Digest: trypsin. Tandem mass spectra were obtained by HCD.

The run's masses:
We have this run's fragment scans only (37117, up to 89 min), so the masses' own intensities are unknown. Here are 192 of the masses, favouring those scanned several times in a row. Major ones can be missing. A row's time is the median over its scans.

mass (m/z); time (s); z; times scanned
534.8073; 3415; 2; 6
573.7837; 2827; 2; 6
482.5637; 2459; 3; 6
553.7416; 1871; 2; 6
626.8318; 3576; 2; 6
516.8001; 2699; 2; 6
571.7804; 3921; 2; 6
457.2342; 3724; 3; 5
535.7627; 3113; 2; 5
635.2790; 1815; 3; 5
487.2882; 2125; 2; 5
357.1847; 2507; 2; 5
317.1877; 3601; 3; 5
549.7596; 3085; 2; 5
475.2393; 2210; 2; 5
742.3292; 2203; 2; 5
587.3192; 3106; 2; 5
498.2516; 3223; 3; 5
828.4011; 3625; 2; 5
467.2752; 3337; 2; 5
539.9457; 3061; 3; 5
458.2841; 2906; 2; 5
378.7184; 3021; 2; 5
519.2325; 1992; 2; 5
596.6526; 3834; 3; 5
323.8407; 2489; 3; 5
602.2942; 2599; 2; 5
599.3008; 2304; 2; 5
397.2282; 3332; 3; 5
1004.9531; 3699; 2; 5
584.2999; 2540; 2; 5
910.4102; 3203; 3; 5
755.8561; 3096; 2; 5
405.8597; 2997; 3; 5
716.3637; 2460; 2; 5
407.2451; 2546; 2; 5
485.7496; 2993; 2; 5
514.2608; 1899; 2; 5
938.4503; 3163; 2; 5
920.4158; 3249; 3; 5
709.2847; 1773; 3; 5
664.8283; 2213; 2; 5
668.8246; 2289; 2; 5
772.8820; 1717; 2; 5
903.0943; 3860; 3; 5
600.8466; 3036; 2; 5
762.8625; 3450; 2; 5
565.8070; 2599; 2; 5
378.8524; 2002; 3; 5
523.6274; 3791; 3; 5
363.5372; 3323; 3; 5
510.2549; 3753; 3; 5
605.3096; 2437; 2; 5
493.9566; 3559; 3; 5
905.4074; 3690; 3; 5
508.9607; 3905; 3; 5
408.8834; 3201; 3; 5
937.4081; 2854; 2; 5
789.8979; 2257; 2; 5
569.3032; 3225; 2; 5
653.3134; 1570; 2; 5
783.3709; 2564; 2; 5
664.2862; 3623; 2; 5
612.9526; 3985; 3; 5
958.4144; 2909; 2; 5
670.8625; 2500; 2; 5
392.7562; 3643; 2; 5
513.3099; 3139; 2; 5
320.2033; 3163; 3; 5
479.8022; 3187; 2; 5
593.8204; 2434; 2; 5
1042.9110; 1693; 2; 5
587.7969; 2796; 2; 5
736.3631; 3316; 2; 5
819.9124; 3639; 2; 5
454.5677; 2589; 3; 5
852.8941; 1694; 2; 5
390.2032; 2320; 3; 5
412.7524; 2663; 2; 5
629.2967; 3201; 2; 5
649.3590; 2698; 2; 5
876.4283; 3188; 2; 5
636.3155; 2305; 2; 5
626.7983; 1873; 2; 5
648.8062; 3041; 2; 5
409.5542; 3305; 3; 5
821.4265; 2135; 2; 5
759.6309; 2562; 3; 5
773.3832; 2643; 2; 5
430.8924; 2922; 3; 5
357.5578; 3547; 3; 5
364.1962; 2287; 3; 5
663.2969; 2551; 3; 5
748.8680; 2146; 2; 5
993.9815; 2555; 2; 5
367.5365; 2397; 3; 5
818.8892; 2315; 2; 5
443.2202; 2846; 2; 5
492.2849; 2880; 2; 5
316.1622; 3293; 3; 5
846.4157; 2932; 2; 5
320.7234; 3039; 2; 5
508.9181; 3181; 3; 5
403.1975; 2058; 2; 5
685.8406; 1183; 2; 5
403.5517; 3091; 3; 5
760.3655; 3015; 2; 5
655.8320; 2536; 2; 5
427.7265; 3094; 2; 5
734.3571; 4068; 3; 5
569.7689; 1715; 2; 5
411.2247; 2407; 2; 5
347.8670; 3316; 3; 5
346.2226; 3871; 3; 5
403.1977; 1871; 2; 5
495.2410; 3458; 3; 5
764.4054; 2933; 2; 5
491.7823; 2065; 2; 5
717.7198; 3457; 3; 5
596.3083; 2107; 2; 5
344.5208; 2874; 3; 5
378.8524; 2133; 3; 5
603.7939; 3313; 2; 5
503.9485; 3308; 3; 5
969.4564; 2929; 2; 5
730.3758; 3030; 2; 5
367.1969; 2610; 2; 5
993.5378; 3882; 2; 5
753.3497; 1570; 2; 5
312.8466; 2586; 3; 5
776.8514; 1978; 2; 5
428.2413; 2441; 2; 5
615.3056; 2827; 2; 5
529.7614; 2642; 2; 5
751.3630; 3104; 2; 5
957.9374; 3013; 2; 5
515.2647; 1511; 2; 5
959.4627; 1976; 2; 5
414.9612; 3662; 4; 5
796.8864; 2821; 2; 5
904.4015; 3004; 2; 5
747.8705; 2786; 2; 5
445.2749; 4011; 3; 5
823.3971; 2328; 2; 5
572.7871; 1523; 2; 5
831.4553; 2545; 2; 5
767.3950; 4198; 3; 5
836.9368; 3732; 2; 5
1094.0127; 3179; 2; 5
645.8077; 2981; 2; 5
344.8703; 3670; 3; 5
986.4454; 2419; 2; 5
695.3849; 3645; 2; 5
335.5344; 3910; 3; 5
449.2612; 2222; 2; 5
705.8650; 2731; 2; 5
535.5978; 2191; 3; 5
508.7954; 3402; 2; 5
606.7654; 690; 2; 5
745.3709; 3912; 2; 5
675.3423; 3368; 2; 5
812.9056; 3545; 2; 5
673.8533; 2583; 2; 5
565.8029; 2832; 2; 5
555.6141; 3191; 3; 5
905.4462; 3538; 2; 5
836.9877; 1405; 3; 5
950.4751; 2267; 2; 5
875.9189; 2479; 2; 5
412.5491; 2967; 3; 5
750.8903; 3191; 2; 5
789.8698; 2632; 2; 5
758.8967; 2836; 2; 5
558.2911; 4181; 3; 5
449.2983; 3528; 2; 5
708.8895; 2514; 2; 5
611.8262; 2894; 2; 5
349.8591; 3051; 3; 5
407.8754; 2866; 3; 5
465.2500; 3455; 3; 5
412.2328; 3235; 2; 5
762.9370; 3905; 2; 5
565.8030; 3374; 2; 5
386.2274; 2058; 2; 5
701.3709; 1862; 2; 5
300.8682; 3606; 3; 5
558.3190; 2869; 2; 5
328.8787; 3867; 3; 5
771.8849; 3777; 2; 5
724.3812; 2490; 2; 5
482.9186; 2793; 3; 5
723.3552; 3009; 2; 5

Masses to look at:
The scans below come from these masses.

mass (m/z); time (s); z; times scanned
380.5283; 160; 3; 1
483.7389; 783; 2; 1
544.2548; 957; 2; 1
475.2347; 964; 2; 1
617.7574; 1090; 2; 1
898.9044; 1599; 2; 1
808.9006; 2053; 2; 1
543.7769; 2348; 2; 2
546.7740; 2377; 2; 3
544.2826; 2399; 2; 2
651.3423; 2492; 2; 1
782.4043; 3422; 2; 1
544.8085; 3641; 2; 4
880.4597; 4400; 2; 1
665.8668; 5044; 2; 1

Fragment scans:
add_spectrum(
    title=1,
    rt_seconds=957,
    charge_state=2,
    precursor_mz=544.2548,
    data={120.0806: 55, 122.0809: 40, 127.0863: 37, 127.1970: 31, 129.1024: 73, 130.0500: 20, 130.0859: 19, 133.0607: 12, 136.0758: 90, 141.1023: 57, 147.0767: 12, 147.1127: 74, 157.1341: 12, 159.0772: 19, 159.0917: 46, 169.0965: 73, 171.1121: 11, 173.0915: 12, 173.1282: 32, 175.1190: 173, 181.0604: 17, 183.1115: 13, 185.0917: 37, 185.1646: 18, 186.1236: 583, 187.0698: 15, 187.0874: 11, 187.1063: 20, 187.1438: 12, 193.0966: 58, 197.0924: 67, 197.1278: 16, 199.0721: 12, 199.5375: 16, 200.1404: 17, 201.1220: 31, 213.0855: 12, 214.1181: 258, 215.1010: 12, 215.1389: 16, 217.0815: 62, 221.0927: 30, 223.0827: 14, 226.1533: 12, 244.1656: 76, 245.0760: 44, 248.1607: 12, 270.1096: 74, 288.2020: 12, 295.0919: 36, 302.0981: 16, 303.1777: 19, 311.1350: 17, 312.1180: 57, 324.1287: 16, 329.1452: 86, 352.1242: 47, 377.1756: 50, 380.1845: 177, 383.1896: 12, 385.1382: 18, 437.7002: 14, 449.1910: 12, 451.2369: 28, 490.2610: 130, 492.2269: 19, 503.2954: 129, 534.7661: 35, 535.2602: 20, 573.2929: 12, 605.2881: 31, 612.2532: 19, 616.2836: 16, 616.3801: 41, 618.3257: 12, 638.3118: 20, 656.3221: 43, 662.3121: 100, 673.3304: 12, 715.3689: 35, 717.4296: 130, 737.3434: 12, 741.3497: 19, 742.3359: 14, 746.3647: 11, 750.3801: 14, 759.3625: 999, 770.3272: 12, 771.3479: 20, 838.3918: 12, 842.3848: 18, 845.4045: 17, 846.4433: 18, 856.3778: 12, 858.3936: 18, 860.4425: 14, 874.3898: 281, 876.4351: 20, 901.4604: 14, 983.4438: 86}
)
Suggested sequence: NVDPGDISDR
Assignment confidence: 99%
Explained peaks: int(IS-CO) 173.1282 | y1 175.1190 | int(IS-H2O) 183.1115 | int(DP-CO) 185.0917 | a2 186.1236 | int(VD-CO) 187.1063 | b2-NH3 197.0924 | int(IS) 201.1220 | int(DP) 213.0855 | b2 214.1181 | int(VD) 215.1010 | int(DPG) 270.1096 | b3-H2O 311.1350 | b3-NH3 312.1180 | b3 329.1452 | y3 377.1756 | y7 2+ 380.1845 | int(PGDI) 383.1896 | int(DPGD) 385.1382 | y8 2+ 437.7002 | y4 490.2610 | y5 605.2881 | y6 662.3121 | y7-H2O 741.3497 | y7-NH3 742.3359 | y7 759.3625 | y8-H2O 856.3778 | y8 874.3898

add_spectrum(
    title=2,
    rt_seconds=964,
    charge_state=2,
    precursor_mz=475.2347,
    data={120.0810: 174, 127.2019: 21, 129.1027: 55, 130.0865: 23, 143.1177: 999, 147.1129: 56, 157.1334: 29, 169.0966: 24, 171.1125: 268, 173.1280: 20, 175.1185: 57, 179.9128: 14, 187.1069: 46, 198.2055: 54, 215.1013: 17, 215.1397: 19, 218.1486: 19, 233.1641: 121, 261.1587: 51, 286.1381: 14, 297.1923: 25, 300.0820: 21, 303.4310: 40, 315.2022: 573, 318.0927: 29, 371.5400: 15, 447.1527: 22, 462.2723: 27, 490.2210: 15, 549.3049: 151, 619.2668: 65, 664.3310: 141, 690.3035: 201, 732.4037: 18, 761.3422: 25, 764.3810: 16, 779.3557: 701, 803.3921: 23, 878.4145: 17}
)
Suggested sequence: AVDDSFPAK
Assignment confidence: 99%
Explained peaks: immonium F 120.0810 | y1-H2O 129.1027 | y1-NH3 130.0865 | a2 143.1177 | y1 147.1129 | int(PA) 169.0966 | b2 171.1125 | int(VD-CO) 187.1069 | int(VD) 215.1013 | y2 218.1486 | b3 286.1381 | y3-H2O 297.1923 | int(DDS-H2O) 300.0820 | y3 315.2022 | int(DDS) 318.0927 | y4 462.2723 | y5 549.3049 | y6 664.3310 | y7-H2O 761.3422 | y7 779.3557 | y8 878.4145

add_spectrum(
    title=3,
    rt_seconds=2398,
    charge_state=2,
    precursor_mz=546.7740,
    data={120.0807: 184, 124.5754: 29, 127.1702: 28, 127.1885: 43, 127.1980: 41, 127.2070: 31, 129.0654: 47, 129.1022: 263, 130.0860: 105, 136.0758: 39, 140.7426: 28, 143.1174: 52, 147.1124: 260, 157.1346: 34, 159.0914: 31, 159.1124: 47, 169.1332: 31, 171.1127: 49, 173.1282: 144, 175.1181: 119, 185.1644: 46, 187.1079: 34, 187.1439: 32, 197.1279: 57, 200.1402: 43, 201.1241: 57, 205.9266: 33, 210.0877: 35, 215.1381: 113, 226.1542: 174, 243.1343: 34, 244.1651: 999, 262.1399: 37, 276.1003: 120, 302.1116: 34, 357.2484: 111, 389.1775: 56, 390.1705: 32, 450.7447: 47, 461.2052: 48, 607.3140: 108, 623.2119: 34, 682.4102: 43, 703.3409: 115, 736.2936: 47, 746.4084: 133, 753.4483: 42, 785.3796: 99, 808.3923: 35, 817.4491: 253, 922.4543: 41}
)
Suggested sequence: GAM[Oxidation]AM[Oxidation]EIIPK
Assignment confidence: 99%
Explained peaks: b2 129.0654 | y1-H2O 129.1022 | y1-NH3 130.0860 | y1 147.1124 | int(EI-CO) 215.1381 | y2-H2O 226.1542 | int(EI) 243.1343 | y2 244.1651 | b3 276.1003 | y3 357.2484 | int(M[Oxidation]EI) 390.1705 | int(AM[Oxidation]EI) 461.2052 | b6 623.2119 | y6-CH4SO 682.4102 | b7 736.2936 | y6 746.4084 | y7-CH4SO 753.4483 | b8-CH4SO 785.3796 | y7 817.4491

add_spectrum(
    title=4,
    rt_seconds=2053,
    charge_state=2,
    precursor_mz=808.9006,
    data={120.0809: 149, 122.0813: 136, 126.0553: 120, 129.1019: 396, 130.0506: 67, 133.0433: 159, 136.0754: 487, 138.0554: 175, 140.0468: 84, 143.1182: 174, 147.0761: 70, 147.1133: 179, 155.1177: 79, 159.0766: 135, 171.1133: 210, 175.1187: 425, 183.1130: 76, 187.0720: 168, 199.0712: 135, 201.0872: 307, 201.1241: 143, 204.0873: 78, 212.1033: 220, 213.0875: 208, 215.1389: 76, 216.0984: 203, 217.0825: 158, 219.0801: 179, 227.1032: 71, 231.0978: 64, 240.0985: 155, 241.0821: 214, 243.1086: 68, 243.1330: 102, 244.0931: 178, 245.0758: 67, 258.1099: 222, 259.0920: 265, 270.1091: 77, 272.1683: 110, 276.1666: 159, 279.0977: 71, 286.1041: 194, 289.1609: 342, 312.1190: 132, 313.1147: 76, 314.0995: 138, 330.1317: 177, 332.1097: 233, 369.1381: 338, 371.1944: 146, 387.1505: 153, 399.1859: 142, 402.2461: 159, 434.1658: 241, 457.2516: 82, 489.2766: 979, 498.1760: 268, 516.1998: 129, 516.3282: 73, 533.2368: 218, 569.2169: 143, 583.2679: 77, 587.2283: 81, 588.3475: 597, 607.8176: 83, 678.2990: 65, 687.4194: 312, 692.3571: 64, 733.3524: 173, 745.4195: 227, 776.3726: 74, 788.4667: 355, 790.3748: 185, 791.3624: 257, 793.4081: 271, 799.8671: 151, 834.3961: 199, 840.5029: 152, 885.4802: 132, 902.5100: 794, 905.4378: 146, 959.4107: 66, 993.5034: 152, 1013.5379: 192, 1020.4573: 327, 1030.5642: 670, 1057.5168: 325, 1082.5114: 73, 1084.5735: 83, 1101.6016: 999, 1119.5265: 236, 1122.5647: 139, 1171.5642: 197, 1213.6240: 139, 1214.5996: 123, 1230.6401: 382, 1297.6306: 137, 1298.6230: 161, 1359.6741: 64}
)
Suggested sequence: EGAEEAQNTVVSINR
Assignment confidence: 99%
Explained peaks: a2 159.0766 | y1 175.1187 | int(TV-H2O) 183.1130 | b2 187.0720 | int(AE) 201.0872 | int(TV) 201.1241 | int(NT) 216.0984 | int(EE-CO) 231.0978 | b3-H2O 240.0985 | int(EE-H2O) 241.0821 | int(QN) 243.1086 | b3 258.1099 | int(EE) 259.0920 | y2 289.1609 | int(AEE-H2O) 312.1190 | int(AEE) 330.1317 | b4-H2O 369.1381 | b4 387.1505 | y3 402.2461 | y4 489.2766 | b5-H2O 498.1760 | b5 516.1998 | b6-H2O 569.2169 | b6 587.2283 | y5 588.3475 | y6 687.4194 | y7 788.4667 | y8-NH3 885.4802 | y8 902.5100 | y9-NH3 1013.5379 | y9 1030.5642 | y10-NH3 1084.5735 | y10 1101.6016 | y11-NH3 1213.6240 | y11 1230.6401 | y12 1359.6741

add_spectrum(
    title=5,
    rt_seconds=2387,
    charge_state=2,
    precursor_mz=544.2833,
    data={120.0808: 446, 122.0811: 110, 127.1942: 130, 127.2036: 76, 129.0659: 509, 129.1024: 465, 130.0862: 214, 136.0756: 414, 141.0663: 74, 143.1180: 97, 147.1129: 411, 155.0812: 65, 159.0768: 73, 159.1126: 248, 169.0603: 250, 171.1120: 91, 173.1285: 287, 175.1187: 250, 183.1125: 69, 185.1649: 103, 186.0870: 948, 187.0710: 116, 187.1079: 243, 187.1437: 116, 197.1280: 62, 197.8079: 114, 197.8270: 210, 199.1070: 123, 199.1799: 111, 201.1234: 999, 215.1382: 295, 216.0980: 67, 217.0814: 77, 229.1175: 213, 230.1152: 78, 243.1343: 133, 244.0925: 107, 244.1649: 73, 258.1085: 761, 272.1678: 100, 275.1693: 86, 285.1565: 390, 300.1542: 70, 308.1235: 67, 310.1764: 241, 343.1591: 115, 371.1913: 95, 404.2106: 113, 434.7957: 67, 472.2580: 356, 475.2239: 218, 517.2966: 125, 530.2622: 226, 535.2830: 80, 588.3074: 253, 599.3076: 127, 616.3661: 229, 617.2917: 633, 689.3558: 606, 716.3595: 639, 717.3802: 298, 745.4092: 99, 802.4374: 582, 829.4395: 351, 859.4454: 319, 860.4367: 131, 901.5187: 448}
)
Suggested sequence: DINEVIEAGK
Assignment confidence: 98%
Explained peaks: y1-H2O 129.1024 | y1-NH3 130.0862 | y1 147.1129 | y2-NH3 187.1079 | a2 201.1234 | b2 229.1175 | y3 275.1693 | b3 343.1591 | y4 404.2106 | y5 517.2966 | prec-H2O 2+ 535.2830 | y6 616.3661 | y7 745.4092 | y8 859.4454
Likely also present: AGEIVSGYYK/2 at m/z 543.78, with b2 129.0659 | b3 258.1085 | y2 310.1764 | b4 371.1913 | y4 530.2622 | y5 617.2917 | y6 716.3595 | y7 829.4395

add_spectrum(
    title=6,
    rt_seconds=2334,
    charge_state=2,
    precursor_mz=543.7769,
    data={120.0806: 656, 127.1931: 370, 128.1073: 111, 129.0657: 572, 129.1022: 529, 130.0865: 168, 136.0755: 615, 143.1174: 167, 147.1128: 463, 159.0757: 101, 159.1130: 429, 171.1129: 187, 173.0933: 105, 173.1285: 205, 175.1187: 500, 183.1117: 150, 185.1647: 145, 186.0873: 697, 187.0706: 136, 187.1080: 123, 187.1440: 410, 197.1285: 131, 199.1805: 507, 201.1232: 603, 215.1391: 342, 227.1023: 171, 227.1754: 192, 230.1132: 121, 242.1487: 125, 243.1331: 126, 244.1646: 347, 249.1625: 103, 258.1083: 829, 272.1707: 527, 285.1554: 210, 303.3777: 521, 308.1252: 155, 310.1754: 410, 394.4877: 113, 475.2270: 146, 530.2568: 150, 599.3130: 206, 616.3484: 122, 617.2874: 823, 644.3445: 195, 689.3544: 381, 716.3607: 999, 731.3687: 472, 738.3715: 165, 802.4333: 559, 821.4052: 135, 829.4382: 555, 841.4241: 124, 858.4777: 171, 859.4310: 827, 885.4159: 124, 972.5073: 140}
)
Suggested sequence: AGEIVSGYYK
Assignment confidence: 99%
Explained peaks: b2 129.0657 | y1-H2O 129.1022 | y1-NH3 130.0865 | immonium Y 136.0755 | y1 147.1128 | a3 230.1132 | b3 258.1083 | int(SGY) 308.1252 | y2 310.1754 | y4 530.2568 | y5 617.2874 | y6 716.3607 | y7 829.4382

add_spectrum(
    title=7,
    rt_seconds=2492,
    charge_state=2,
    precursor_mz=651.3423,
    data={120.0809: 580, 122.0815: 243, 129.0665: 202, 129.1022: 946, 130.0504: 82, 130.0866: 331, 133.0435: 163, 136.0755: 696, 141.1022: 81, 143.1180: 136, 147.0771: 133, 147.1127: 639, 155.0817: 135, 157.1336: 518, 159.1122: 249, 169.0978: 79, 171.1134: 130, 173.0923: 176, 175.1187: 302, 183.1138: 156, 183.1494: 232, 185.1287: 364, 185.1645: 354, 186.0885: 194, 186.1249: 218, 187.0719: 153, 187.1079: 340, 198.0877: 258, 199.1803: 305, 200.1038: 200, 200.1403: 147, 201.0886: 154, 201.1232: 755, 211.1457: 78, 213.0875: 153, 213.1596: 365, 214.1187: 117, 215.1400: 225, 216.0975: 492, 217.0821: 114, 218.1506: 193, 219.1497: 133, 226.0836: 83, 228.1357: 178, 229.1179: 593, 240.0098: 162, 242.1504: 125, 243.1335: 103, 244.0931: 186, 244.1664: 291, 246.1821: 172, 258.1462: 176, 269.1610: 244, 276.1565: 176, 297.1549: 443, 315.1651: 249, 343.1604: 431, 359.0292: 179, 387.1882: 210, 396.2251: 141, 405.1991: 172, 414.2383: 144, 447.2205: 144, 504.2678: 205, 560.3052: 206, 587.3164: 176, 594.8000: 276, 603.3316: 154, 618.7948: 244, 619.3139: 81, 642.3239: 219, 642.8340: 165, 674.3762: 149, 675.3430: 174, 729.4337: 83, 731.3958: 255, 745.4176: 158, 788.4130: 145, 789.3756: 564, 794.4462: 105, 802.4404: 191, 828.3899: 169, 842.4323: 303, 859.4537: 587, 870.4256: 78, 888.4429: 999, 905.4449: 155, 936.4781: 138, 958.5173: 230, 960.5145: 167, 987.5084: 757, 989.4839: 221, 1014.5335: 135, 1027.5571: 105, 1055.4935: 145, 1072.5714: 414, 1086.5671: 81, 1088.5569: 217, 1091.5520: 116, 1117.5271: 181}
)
Suggested sequence: GASVVVNDLGGDAK
Assignment confidence: 99%
Explained peaks: b2 129.0665 | y1-H2O 129.1022 | y1-NH3 130.0866 | y1 147.1127 | b3-H2O 198.0877 | y2-H2O 200.1403 | y2-NH3 201.1232 | b3 216.0975 | y2 218.1506 | int(LGG) 228.1357 | int(GDA) 244.0931 | int(ASV) 258.1462 | b4-H2O 297.1549 | b4 315.1651 | int(NDL) 343.1604 | b5-H2O 396.2251 | b5 414.2383 | y5 447.2205 | y6 560.3052 | y12 2+ 587.3164 | prec-H2O 2+ 642.3239 | prec-NH3 2+ 642.8340 | y7 675.3430 | y8 789.3756 | y9-H2O 870.4256 | y9 888.4429 | y10 987.5084 | y11 1086.5671

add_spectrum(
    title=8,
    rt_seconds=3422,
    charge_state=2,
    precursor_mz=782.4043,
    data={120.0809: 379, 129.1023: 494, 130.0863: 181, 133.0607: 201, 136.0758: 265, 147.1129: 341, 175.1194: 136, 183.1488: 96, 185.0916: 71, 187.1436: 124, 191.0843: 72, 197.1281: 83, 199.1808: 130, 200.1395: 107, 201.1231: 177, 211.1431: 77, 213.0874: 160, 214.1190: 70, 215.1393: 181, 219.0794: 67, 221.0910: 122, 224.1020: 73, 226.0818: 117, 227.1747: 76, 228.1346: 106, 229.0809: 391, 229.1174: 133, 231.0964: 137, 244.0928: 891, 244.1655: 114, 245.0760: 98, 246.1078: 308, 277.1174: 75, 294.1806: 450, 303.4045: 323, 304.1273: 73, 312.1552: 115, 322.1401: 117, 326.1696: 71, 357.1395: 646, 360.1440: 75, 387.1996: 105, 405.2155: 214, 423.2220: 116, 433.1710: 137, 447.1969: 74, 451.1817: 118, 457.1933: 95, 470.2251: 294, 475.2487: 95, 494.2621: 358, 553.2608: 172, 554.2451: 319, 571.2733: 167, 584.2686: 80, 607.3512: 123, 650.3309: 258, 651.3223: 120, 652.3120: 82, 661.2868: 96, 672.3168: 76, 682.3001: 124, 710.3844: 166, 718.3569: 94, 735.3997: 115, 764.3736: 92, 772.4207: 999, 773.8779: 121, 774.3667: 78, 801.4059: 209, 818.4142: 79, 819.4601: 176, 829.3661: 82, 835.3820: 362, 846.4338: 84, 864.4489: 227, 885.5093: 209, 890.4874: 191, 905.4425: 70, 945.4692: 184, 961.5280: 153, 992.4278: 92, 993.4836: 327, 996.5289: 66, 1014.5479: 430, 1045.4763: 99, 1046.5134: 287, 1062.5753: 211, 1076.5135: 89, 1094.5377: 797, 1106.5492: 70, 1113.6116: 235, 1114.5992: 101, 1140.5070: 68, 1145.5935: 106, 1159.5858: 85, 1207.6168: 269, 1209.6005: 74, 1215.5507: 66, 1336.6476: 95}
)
Suggested sequence: YGTEVEIPSISGSPK
Assignment confidence: 90%
Explained peaks: y1-H2O 129.1023 | y1-NH3 130.0863 | immonium Y 136.0758 | y1 147.1129 | b2 221.0910 | y2 244.1655 | b3-H2O 304.1273 | b3 322.1401 | b4-H2O 433.1710 | b4 451.1817 | y5 475.2487 | b6-H2O 661.2868 | y8 772.4207 | prec-NH3 2+ 773.8779 | b7-H2O 774.3667 | y9 885.5093 | y10-H2O 996.5289 | y10 1014.5479 | y11 1113.6116

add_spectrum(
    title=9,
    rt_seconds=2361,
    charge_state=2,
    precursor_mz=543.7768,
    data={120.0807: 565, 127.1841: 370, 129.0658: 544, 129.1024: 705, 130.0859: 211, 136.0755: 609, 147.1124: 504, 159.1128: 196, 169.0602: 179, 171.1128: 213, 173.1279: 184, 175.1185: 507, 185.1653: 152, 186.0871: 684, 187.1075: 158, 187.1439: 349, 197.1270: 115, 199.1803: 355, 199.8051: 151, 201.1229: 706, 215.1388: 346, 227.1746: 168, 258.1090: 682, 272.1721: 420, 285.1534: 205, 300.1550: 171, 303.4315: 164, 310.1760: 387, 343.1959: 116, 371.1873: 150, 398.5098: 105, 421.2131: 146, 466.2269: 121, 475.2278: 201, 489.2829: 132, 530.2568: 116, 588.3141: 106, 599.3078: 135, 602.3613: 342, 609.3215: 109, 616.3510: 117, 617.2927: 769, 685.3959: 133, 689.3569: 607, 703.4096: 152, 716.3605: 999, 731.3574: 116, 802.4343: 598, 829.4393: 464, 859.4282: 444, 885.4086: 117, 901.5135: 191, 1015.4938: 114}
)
The same precursor as scan 6 and at about the same time. The peaks in common include scan 6's b2, b3, y1, y2, y4, y5, y6 and y7.
Suggested sequence: AGEIVSGYYK
Assignment confidence: 99%
Explained peaks: b2 129.0658 | y1-H2O 129.1024 | y1-NH3 130.0859 | immonium Y 136.0755 | y1 147.1124 | b3 258.1090 | int(GEI) 300.1550 | y2 310.1760 | a4 343.1959 | b4 371.1873 | y4 530.2568 | y5 617.2927 | y6 716.3605 | y7 829.4393 | y9 1015.4938

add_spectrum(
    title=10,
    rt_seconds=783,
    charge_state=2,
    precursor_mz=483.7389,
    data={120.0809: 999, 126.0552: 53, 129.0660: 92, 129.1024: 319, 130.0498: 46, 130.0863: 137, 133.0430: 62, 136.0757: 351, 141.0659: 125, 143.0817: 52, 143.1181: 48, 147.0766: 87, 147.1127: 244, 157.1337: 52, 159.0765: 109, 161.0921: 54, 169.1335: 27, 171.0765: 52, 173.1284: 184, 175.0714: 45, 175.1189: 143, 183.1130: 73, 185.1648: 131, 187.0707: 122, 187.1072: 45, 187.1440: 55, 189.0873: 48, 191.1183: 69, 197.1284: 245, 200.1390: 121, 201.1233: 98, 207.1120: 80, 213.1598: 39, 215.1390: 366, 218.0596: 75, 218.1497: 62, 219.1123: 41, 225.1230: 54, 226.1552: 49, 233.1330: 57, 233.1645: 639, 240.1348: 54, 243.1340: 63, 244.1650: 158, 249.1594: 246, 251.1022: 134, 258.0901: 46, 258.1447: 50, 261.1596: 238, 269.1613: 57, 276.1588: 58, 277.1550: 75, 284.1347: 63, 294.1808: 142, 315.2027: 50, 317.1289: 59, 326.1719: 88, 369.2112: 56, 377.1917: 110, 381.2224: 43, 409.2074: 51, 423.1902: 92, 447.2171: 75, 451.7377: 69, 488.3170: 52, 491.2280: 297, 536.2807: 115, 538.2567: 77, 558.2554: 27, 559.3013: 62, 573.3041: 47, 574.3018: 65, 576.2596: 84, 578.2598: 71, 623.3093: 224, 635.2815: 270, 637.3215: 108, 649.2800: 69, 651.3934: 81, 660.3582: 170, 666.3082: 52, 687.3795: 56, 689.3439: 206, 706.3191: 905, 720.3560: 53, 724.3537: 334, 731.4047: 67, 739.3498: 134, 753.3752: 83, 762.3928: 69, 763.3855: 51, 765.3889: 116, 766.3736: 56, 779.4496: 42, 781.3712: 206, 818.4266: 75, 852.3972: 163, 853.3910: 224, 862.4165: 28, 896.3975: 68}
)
Suggested sequence: LFAGSPC[Carbamidomethyl]SK
Assignment confidence: 99%
Explained peaks: immonium F 120.0809 | y1-H2O 129.1024 | y1-NH3 130.0863 | immonium C(cam) 133.0430 | y1 147.1127 | a2 233.1645 | b2 261.1596 | y4 491.2280 | b6 573.3041 | y5 578.2598 | y6 635.2815 | y7 706.3191 | y8 853.3910

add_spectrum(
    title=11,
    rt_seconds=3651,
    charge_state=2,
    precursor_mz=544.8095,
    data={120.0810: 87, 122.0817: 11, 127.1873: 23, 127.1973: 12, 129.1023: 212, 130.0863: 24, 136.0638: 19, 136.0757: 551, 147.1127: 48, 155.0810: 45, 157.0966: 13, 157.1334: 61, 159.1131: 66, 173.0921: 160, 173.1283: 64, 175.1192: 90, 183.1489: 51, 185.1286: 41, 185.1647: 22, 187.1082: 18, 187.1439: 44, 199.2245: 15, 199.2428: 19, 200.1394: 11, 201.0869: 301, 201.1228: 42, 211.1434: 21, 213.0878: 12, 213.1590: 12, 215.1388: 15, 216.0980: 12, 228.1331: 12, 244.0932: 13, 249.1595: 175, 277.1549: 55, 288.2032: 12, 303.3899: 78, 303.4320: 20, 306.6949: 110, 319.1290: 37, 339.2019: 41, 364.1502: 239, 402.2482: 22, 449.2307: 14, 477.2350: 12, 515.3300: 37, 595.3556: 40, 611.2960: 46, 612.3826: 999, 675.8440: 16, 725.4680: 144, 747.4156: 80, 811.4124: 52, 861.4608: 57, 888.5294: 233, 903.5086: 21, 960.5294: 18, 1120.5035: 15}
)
Suggested sequence: AEYLPIQVR
Assignment confidence: 99%
Explained peaks: immonium Y 136.0757 | a2 173.0921 | y1 175.1192 | int(LP-CO) 183.1489 | int(QV-CO) 200.1394 | b2 201.0869 | int(LP) 211.1434 | int(QV) 228.1331 | int(YL-CO) 249.1595 | int(YL) 277.1549 | y5 2+ 306.6949 | int(PIQ) 339.2019 | b3 364.1502 | y3 402.2482 | b4 477.2350 | y4 515.3300 | y5-NH3 595.3556 | y5 612.3826 | y6 725.4680 | y7 888.5294

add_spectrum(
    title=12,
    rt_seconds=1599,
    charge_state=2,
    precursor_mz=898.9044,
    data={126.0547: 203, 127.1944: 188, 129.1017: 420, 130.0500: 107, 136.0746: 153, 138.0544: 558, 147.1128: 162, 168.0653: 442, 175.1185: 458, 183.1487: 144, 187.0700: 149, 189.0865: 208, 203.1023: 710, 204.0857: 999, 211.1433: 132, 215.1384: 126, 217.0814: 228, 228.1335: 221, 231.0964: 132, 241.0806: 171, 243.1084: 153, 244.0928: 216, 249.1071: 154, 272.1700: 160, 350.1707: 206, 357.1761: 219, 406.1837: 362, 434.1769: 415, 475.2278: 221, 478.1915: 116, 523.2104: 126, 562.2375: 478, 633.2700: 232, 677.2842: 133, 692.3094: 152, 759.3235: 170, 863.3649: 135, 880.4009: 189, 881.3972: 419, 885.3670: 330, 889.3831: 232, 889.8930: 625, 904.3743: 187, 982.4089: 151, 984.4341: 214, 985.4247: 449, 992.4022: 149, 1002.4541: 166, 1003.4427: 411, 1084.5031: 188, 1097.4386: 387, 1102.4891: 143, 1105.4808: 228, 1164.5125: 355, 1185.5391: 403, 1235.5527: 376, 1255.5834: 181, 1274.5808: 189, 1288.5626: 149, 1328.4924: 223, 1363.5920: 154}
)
Suggested sequence: Q[Ammonia-loss]QGHQATEEIAEESEK
Assignment confidence: 15%
Other possibilities: QQ[Ammonia-loss]GHQATEEIAEESEK (confidence 15%); QQGHQ[Ammonia-loss]ATEEIAEESEK (confidence 5%); something else (confidence 65%)
Localization is not certain.
Explained peaks, taking the likeliest candidate: y1-H2O 129.1017 | y1 147.1128 | a4 406.1837 | b4 434.1769 | b5 562.2375 | b6 633.2700 | y6 692.3094 | b8 863.3649 | prec-H2O 2+ 889.8930 | b9 992.4022 | b10 1105.4808 | y10 1164.5125 | y11 1235.5527 | b12-NH3 1288.5626

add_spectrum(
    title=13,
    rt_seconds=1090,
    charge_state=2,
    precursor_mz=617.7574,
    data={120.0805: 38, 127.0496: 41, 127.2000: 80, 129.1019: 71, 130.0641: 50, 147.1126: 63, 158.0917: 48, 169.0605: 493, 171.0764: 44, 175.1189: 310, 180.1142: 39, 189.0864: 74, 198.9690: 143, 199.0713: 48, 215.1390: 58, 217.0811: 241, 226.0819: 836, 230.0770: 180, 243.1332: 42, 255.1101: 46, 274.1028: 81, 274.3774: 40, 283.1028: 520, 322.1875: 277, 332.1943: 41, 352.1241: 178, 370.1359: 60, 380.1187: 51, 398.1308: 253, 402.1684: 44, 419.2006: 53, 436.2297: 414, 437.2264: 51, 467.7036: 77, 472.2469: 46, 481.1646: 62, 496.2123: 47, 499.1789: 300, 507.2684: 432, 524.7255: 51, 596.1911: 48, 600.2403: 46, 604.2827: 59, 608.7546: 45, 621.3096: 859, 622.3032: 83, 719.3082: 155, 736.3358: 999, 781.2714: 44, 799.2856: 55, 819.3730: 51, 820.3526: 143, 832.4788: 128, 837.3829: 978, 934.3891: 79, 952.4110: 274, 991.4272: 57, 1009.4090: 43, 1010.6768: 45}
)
Suggested sequence: AN[Ammonia-loss]GGDTDNANFR
Assignment confidence: 75%
Other possibilities: something else (confidence 25%)
Explained peaks: immonium F 120.0805 | y1-NH3 158.0917 | b2 169.0605 | y1 175.1189 | int(DT-CO) 189.0864 | int(DT-H2O) 199.0713 | int(DT) 217.0811 | b3 226.0819 | int(DN) 230.0770 | a4 255.1101 | int(GDT) 274.1028 | b4 283.1028 | y2 322.1875 | a5 370.1359 | b5-H2O 380.1187 | b5 398.1308 | y7 2+ 419.2006 | y3 436.2297 | y8-H2O 2+ 467.7036 | b6-H2O 481.1646 | y9-H2O 2+ 496.2123 | b6 499.1789 | y4 507.2684 | y10-H2O 2+ 524.7255 | b7-H2O 596.1911 | y5-NH3 604.2827 | prec-H2O 2+ 608.7546 | y5 621.3096 | y6-NH3 719.3082 | y6 736.3358 | b9-H2O 781.2714 | b9 799.2856 | y7-H2O 819.3730 | y7-NH3 820.3526 | y7 837.3829 | y8 952.4110 | y9-H2O 991.4272

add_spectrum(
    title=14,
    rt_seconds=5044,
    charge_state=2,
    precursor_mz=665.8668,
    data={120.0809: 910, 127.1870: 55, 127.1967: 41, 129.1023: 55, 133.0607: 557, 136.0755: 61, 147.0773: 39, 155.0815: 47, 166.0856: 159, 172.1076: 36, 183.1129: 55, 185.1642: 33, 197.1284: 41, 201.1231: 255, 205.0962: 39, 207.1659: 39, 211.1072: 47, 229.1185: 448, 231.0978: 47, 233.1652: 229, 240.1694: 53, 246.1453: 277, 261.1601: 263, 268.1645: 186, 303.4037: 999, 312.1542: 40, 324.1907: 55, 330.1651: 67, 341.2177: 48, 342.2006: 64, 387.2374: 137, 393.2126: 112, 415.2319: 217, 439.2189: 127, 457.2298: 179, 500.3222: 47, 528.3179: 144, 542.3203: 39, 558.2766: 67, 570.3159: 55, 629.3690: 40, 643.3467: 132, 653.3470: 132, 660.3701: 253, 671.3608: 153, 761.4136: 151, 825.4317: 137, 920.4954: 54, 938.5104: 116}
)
Suggested sequence: EVIDLTPGIFLN
Assignment confidence: 99%
Explained peaks: immonium F 120.0809 | y1 133.0607 | int(PG) 155.0815 | a2 201.1231 | b2-H2O 211.1072 | b2 229.1185 | int(IF-CO) 233.1652 | y2 246.1453 | int(IF) 261.1601 | int(PGI) 268.1645 | int(DLT-H2O) 312.1542 | b3-H2O 324.1907 | int(DLT) 330.1651 | b3 342.2006 | y3 393.2126 | int(PGIF) 415.2319 | b4-H2O 439.2189 | b4 457.2298 | int(PGIFL) 528.3179 | a5 542.3203 | b5 570.3159 | y6-NH3 643.3467 | b6-H2O 653.3470 | y6 660.3701 | b6 671.3608 | y7 761.4136 | b8 825.4317 | b9-H2O 920.4954 | b9 938.5104

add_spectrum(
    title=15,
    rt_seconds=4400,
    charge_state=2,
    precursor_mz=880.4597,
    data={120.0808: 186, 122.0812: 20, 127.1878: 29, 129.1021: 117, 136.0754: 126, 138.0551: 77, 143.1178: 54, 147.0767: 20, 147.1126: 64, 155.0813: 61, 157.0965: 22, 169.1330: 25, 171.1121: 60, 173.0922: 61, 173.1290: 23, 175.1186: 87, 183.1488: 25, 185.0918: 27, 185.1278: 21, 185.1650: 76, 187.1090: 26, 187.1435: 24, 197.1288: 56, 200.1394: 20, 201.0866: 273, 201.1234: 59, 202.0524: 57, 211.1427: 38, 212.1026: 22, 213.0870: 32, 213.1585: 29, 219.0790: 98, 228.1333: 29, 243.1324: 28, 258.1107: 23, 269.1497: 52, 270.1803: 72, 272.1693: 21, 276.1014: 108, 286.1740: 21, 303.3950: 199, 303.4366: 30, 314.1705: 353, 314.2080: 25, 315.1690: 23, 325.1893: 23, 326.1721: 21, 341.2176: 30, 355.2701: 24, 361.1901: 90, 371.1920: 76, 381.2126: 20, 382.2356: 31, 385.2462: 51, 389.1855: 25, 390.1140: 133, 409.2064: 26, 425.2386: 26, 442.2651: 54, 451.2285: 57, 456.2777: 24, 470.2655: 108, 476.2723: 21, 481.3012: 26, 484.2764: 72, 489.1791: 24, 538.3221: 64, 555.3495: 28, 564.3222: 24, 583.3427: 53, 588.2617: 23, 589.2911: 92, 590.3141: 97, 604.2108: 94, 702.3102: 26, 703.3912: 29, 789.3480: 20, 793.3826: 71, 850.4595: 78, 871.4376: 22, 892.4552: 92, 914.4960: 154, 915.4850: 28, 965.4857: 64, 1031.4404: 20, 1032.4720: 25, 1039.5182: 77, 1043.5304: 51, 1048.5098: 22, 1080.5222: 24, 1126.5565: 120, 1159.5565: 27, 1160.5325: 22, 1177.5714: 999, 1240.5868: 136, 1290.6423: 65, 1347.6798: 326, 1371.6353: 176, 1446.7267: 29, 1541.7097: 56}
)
Suggested sequence: AELVGLPDDFINSLEK
Assignment confidence: 99%
Explained peaks: immonium F 120.0808 | y1-H2O 129.1021 | int(GL-CO) 143.1178 | y1 147.1126 | int(VG) 157.0965 | int(GL) 171.1121 | a2 173.0922 | int(SL-CO) 173.1290 | int(LP-CO) 183.1488 | int(PD-CO) 185.0918 | int(LV-CO) 185.1650 | int(IN-CO) 200.1394 | b2 201.0866 | int(SL) 201.1234 | int(LP) 211.1427 | int(PD) 213.0870 | int(LV) 213.1585 | int(IN) 228.1333 | int(EL) 243.1324 | int(LVG) 270.1803 | a3 286.1740 | b3 314.1705 | int(LPD) 326.1721 | a5 442.2651 | b5 470.2655 | y4 476.2723 | a6 555.3495 | b6 583.3427 | int(PDDFI) 588.2617 | y10 2+ 589.2911 | y5 590.3141 | int(PDDFIN) 702.3102 | y6 703.3912 | y7 850.4595 | prec-H2O 2+ 871.4376 | b9-H2O 892.4552 | y8 965.4857 | b10-H2O 1039.5182 | y9 1080.5222 | y10-H2O 1159.5565 | y10-NH3 1160.5325 | y10 1177.5714 | y11 1290.6423 | y12 1347.6798 | y13 1446.7267

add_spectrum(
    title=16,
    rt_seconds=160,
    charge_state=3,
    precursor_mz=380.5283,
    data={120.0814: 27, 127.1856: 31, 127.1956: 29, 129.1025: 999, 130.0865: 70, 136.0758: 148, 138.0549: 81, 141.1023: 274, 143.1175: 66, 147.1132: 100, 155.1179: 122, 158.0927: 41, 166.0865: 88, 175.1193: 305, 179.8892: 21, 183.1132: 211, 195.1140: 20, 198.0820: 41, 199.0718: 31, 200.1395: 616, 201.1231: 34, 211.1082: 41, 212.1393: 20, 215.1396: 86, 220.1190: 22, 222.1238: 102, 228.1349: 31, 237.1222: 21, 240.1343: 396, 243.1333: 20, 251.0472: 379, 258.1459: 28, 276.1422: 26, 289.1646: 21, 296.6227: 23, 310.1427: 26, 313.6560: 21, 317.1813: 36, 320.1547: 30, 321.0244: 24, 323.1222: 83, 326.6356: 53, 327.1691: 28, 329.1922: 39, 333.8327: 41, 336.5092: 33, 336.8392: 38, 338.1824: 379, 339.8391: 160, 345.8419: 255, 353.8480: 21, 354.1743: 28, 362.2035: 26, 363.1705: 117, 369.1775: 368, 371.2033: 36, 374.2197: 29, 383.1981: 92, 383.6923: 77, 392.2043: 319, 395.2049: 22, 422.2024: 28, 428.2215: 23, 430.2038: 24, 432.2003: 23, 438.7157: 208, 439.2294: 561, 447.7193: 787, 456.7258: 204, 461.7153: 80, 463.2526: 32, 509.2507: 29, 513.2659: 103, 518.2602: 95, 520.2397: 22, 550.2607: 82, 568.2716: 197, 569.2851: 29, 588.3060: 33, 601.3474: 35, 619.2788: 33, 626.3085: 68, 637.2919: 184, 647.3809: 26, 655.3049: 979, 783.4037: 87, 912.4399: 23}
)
Suggested sequence: NIEKSETYR
Assignment confidence: 99%
Explained peaks: immonium Y 136.0758 | y1-NH3 158.0927 | y1 175.1193 | a2 200.1395 | b2-NH3 211.1082 | int(IE-CO) 215.1396 | y3 2+ 220.1190 | b2 228.1349 | int(EK-H2O) 240.1343 | int(IE) 243.1333 | int(EK) 258.1459 | y2 338.1824 | y6-H2O 2+ 383.1981 | y6-NH3 2+ 383.6923 | y6 2+ 392.2043 | y3-NH3 422.2024 | y3 439.2294 | y7-H2O 2+ 447.7193 | y7 2+ 456.7258 | y8 2+ 513.2659 | y4-H2O 550.2607 | y4 568.2716 | y5-H2O 637.2919 | y5 655.3049 | y6 783.4037 | y7 912.4399

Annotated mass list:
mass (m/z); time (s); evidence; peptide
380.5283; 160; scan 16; NIEKSETYR
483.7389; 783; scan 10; LFAGSPC[Carbamidomethyl]SK
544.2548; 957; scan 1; NVDPGDISDR
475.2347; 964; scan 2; AVDDSFPAK
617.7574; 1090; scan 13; AN[Ammonia-loss]GGDTDNANFR (uncertain)
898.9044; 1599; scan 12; Q[Ammonia-loss]QGHQATEEIAEESEK (only a guess)
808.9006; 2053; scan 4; EGAEEAQNTVVSINR
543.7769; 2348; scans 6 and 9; AGEIVSGYYK
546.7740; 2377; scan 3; GAM[Oxidation]AM[Oxidation]EIIPK
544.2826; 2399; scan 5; DINEVIEAGK
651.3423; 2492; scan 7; GASVVVNDLGGDAK
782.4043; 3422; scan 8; YGTEVEIPSISGSPK
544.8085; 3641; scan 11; AEYLPIQVR
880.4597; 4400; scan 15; AELVGLPDDFINSLEK
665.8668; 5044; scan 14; EVIDLTPGIFLN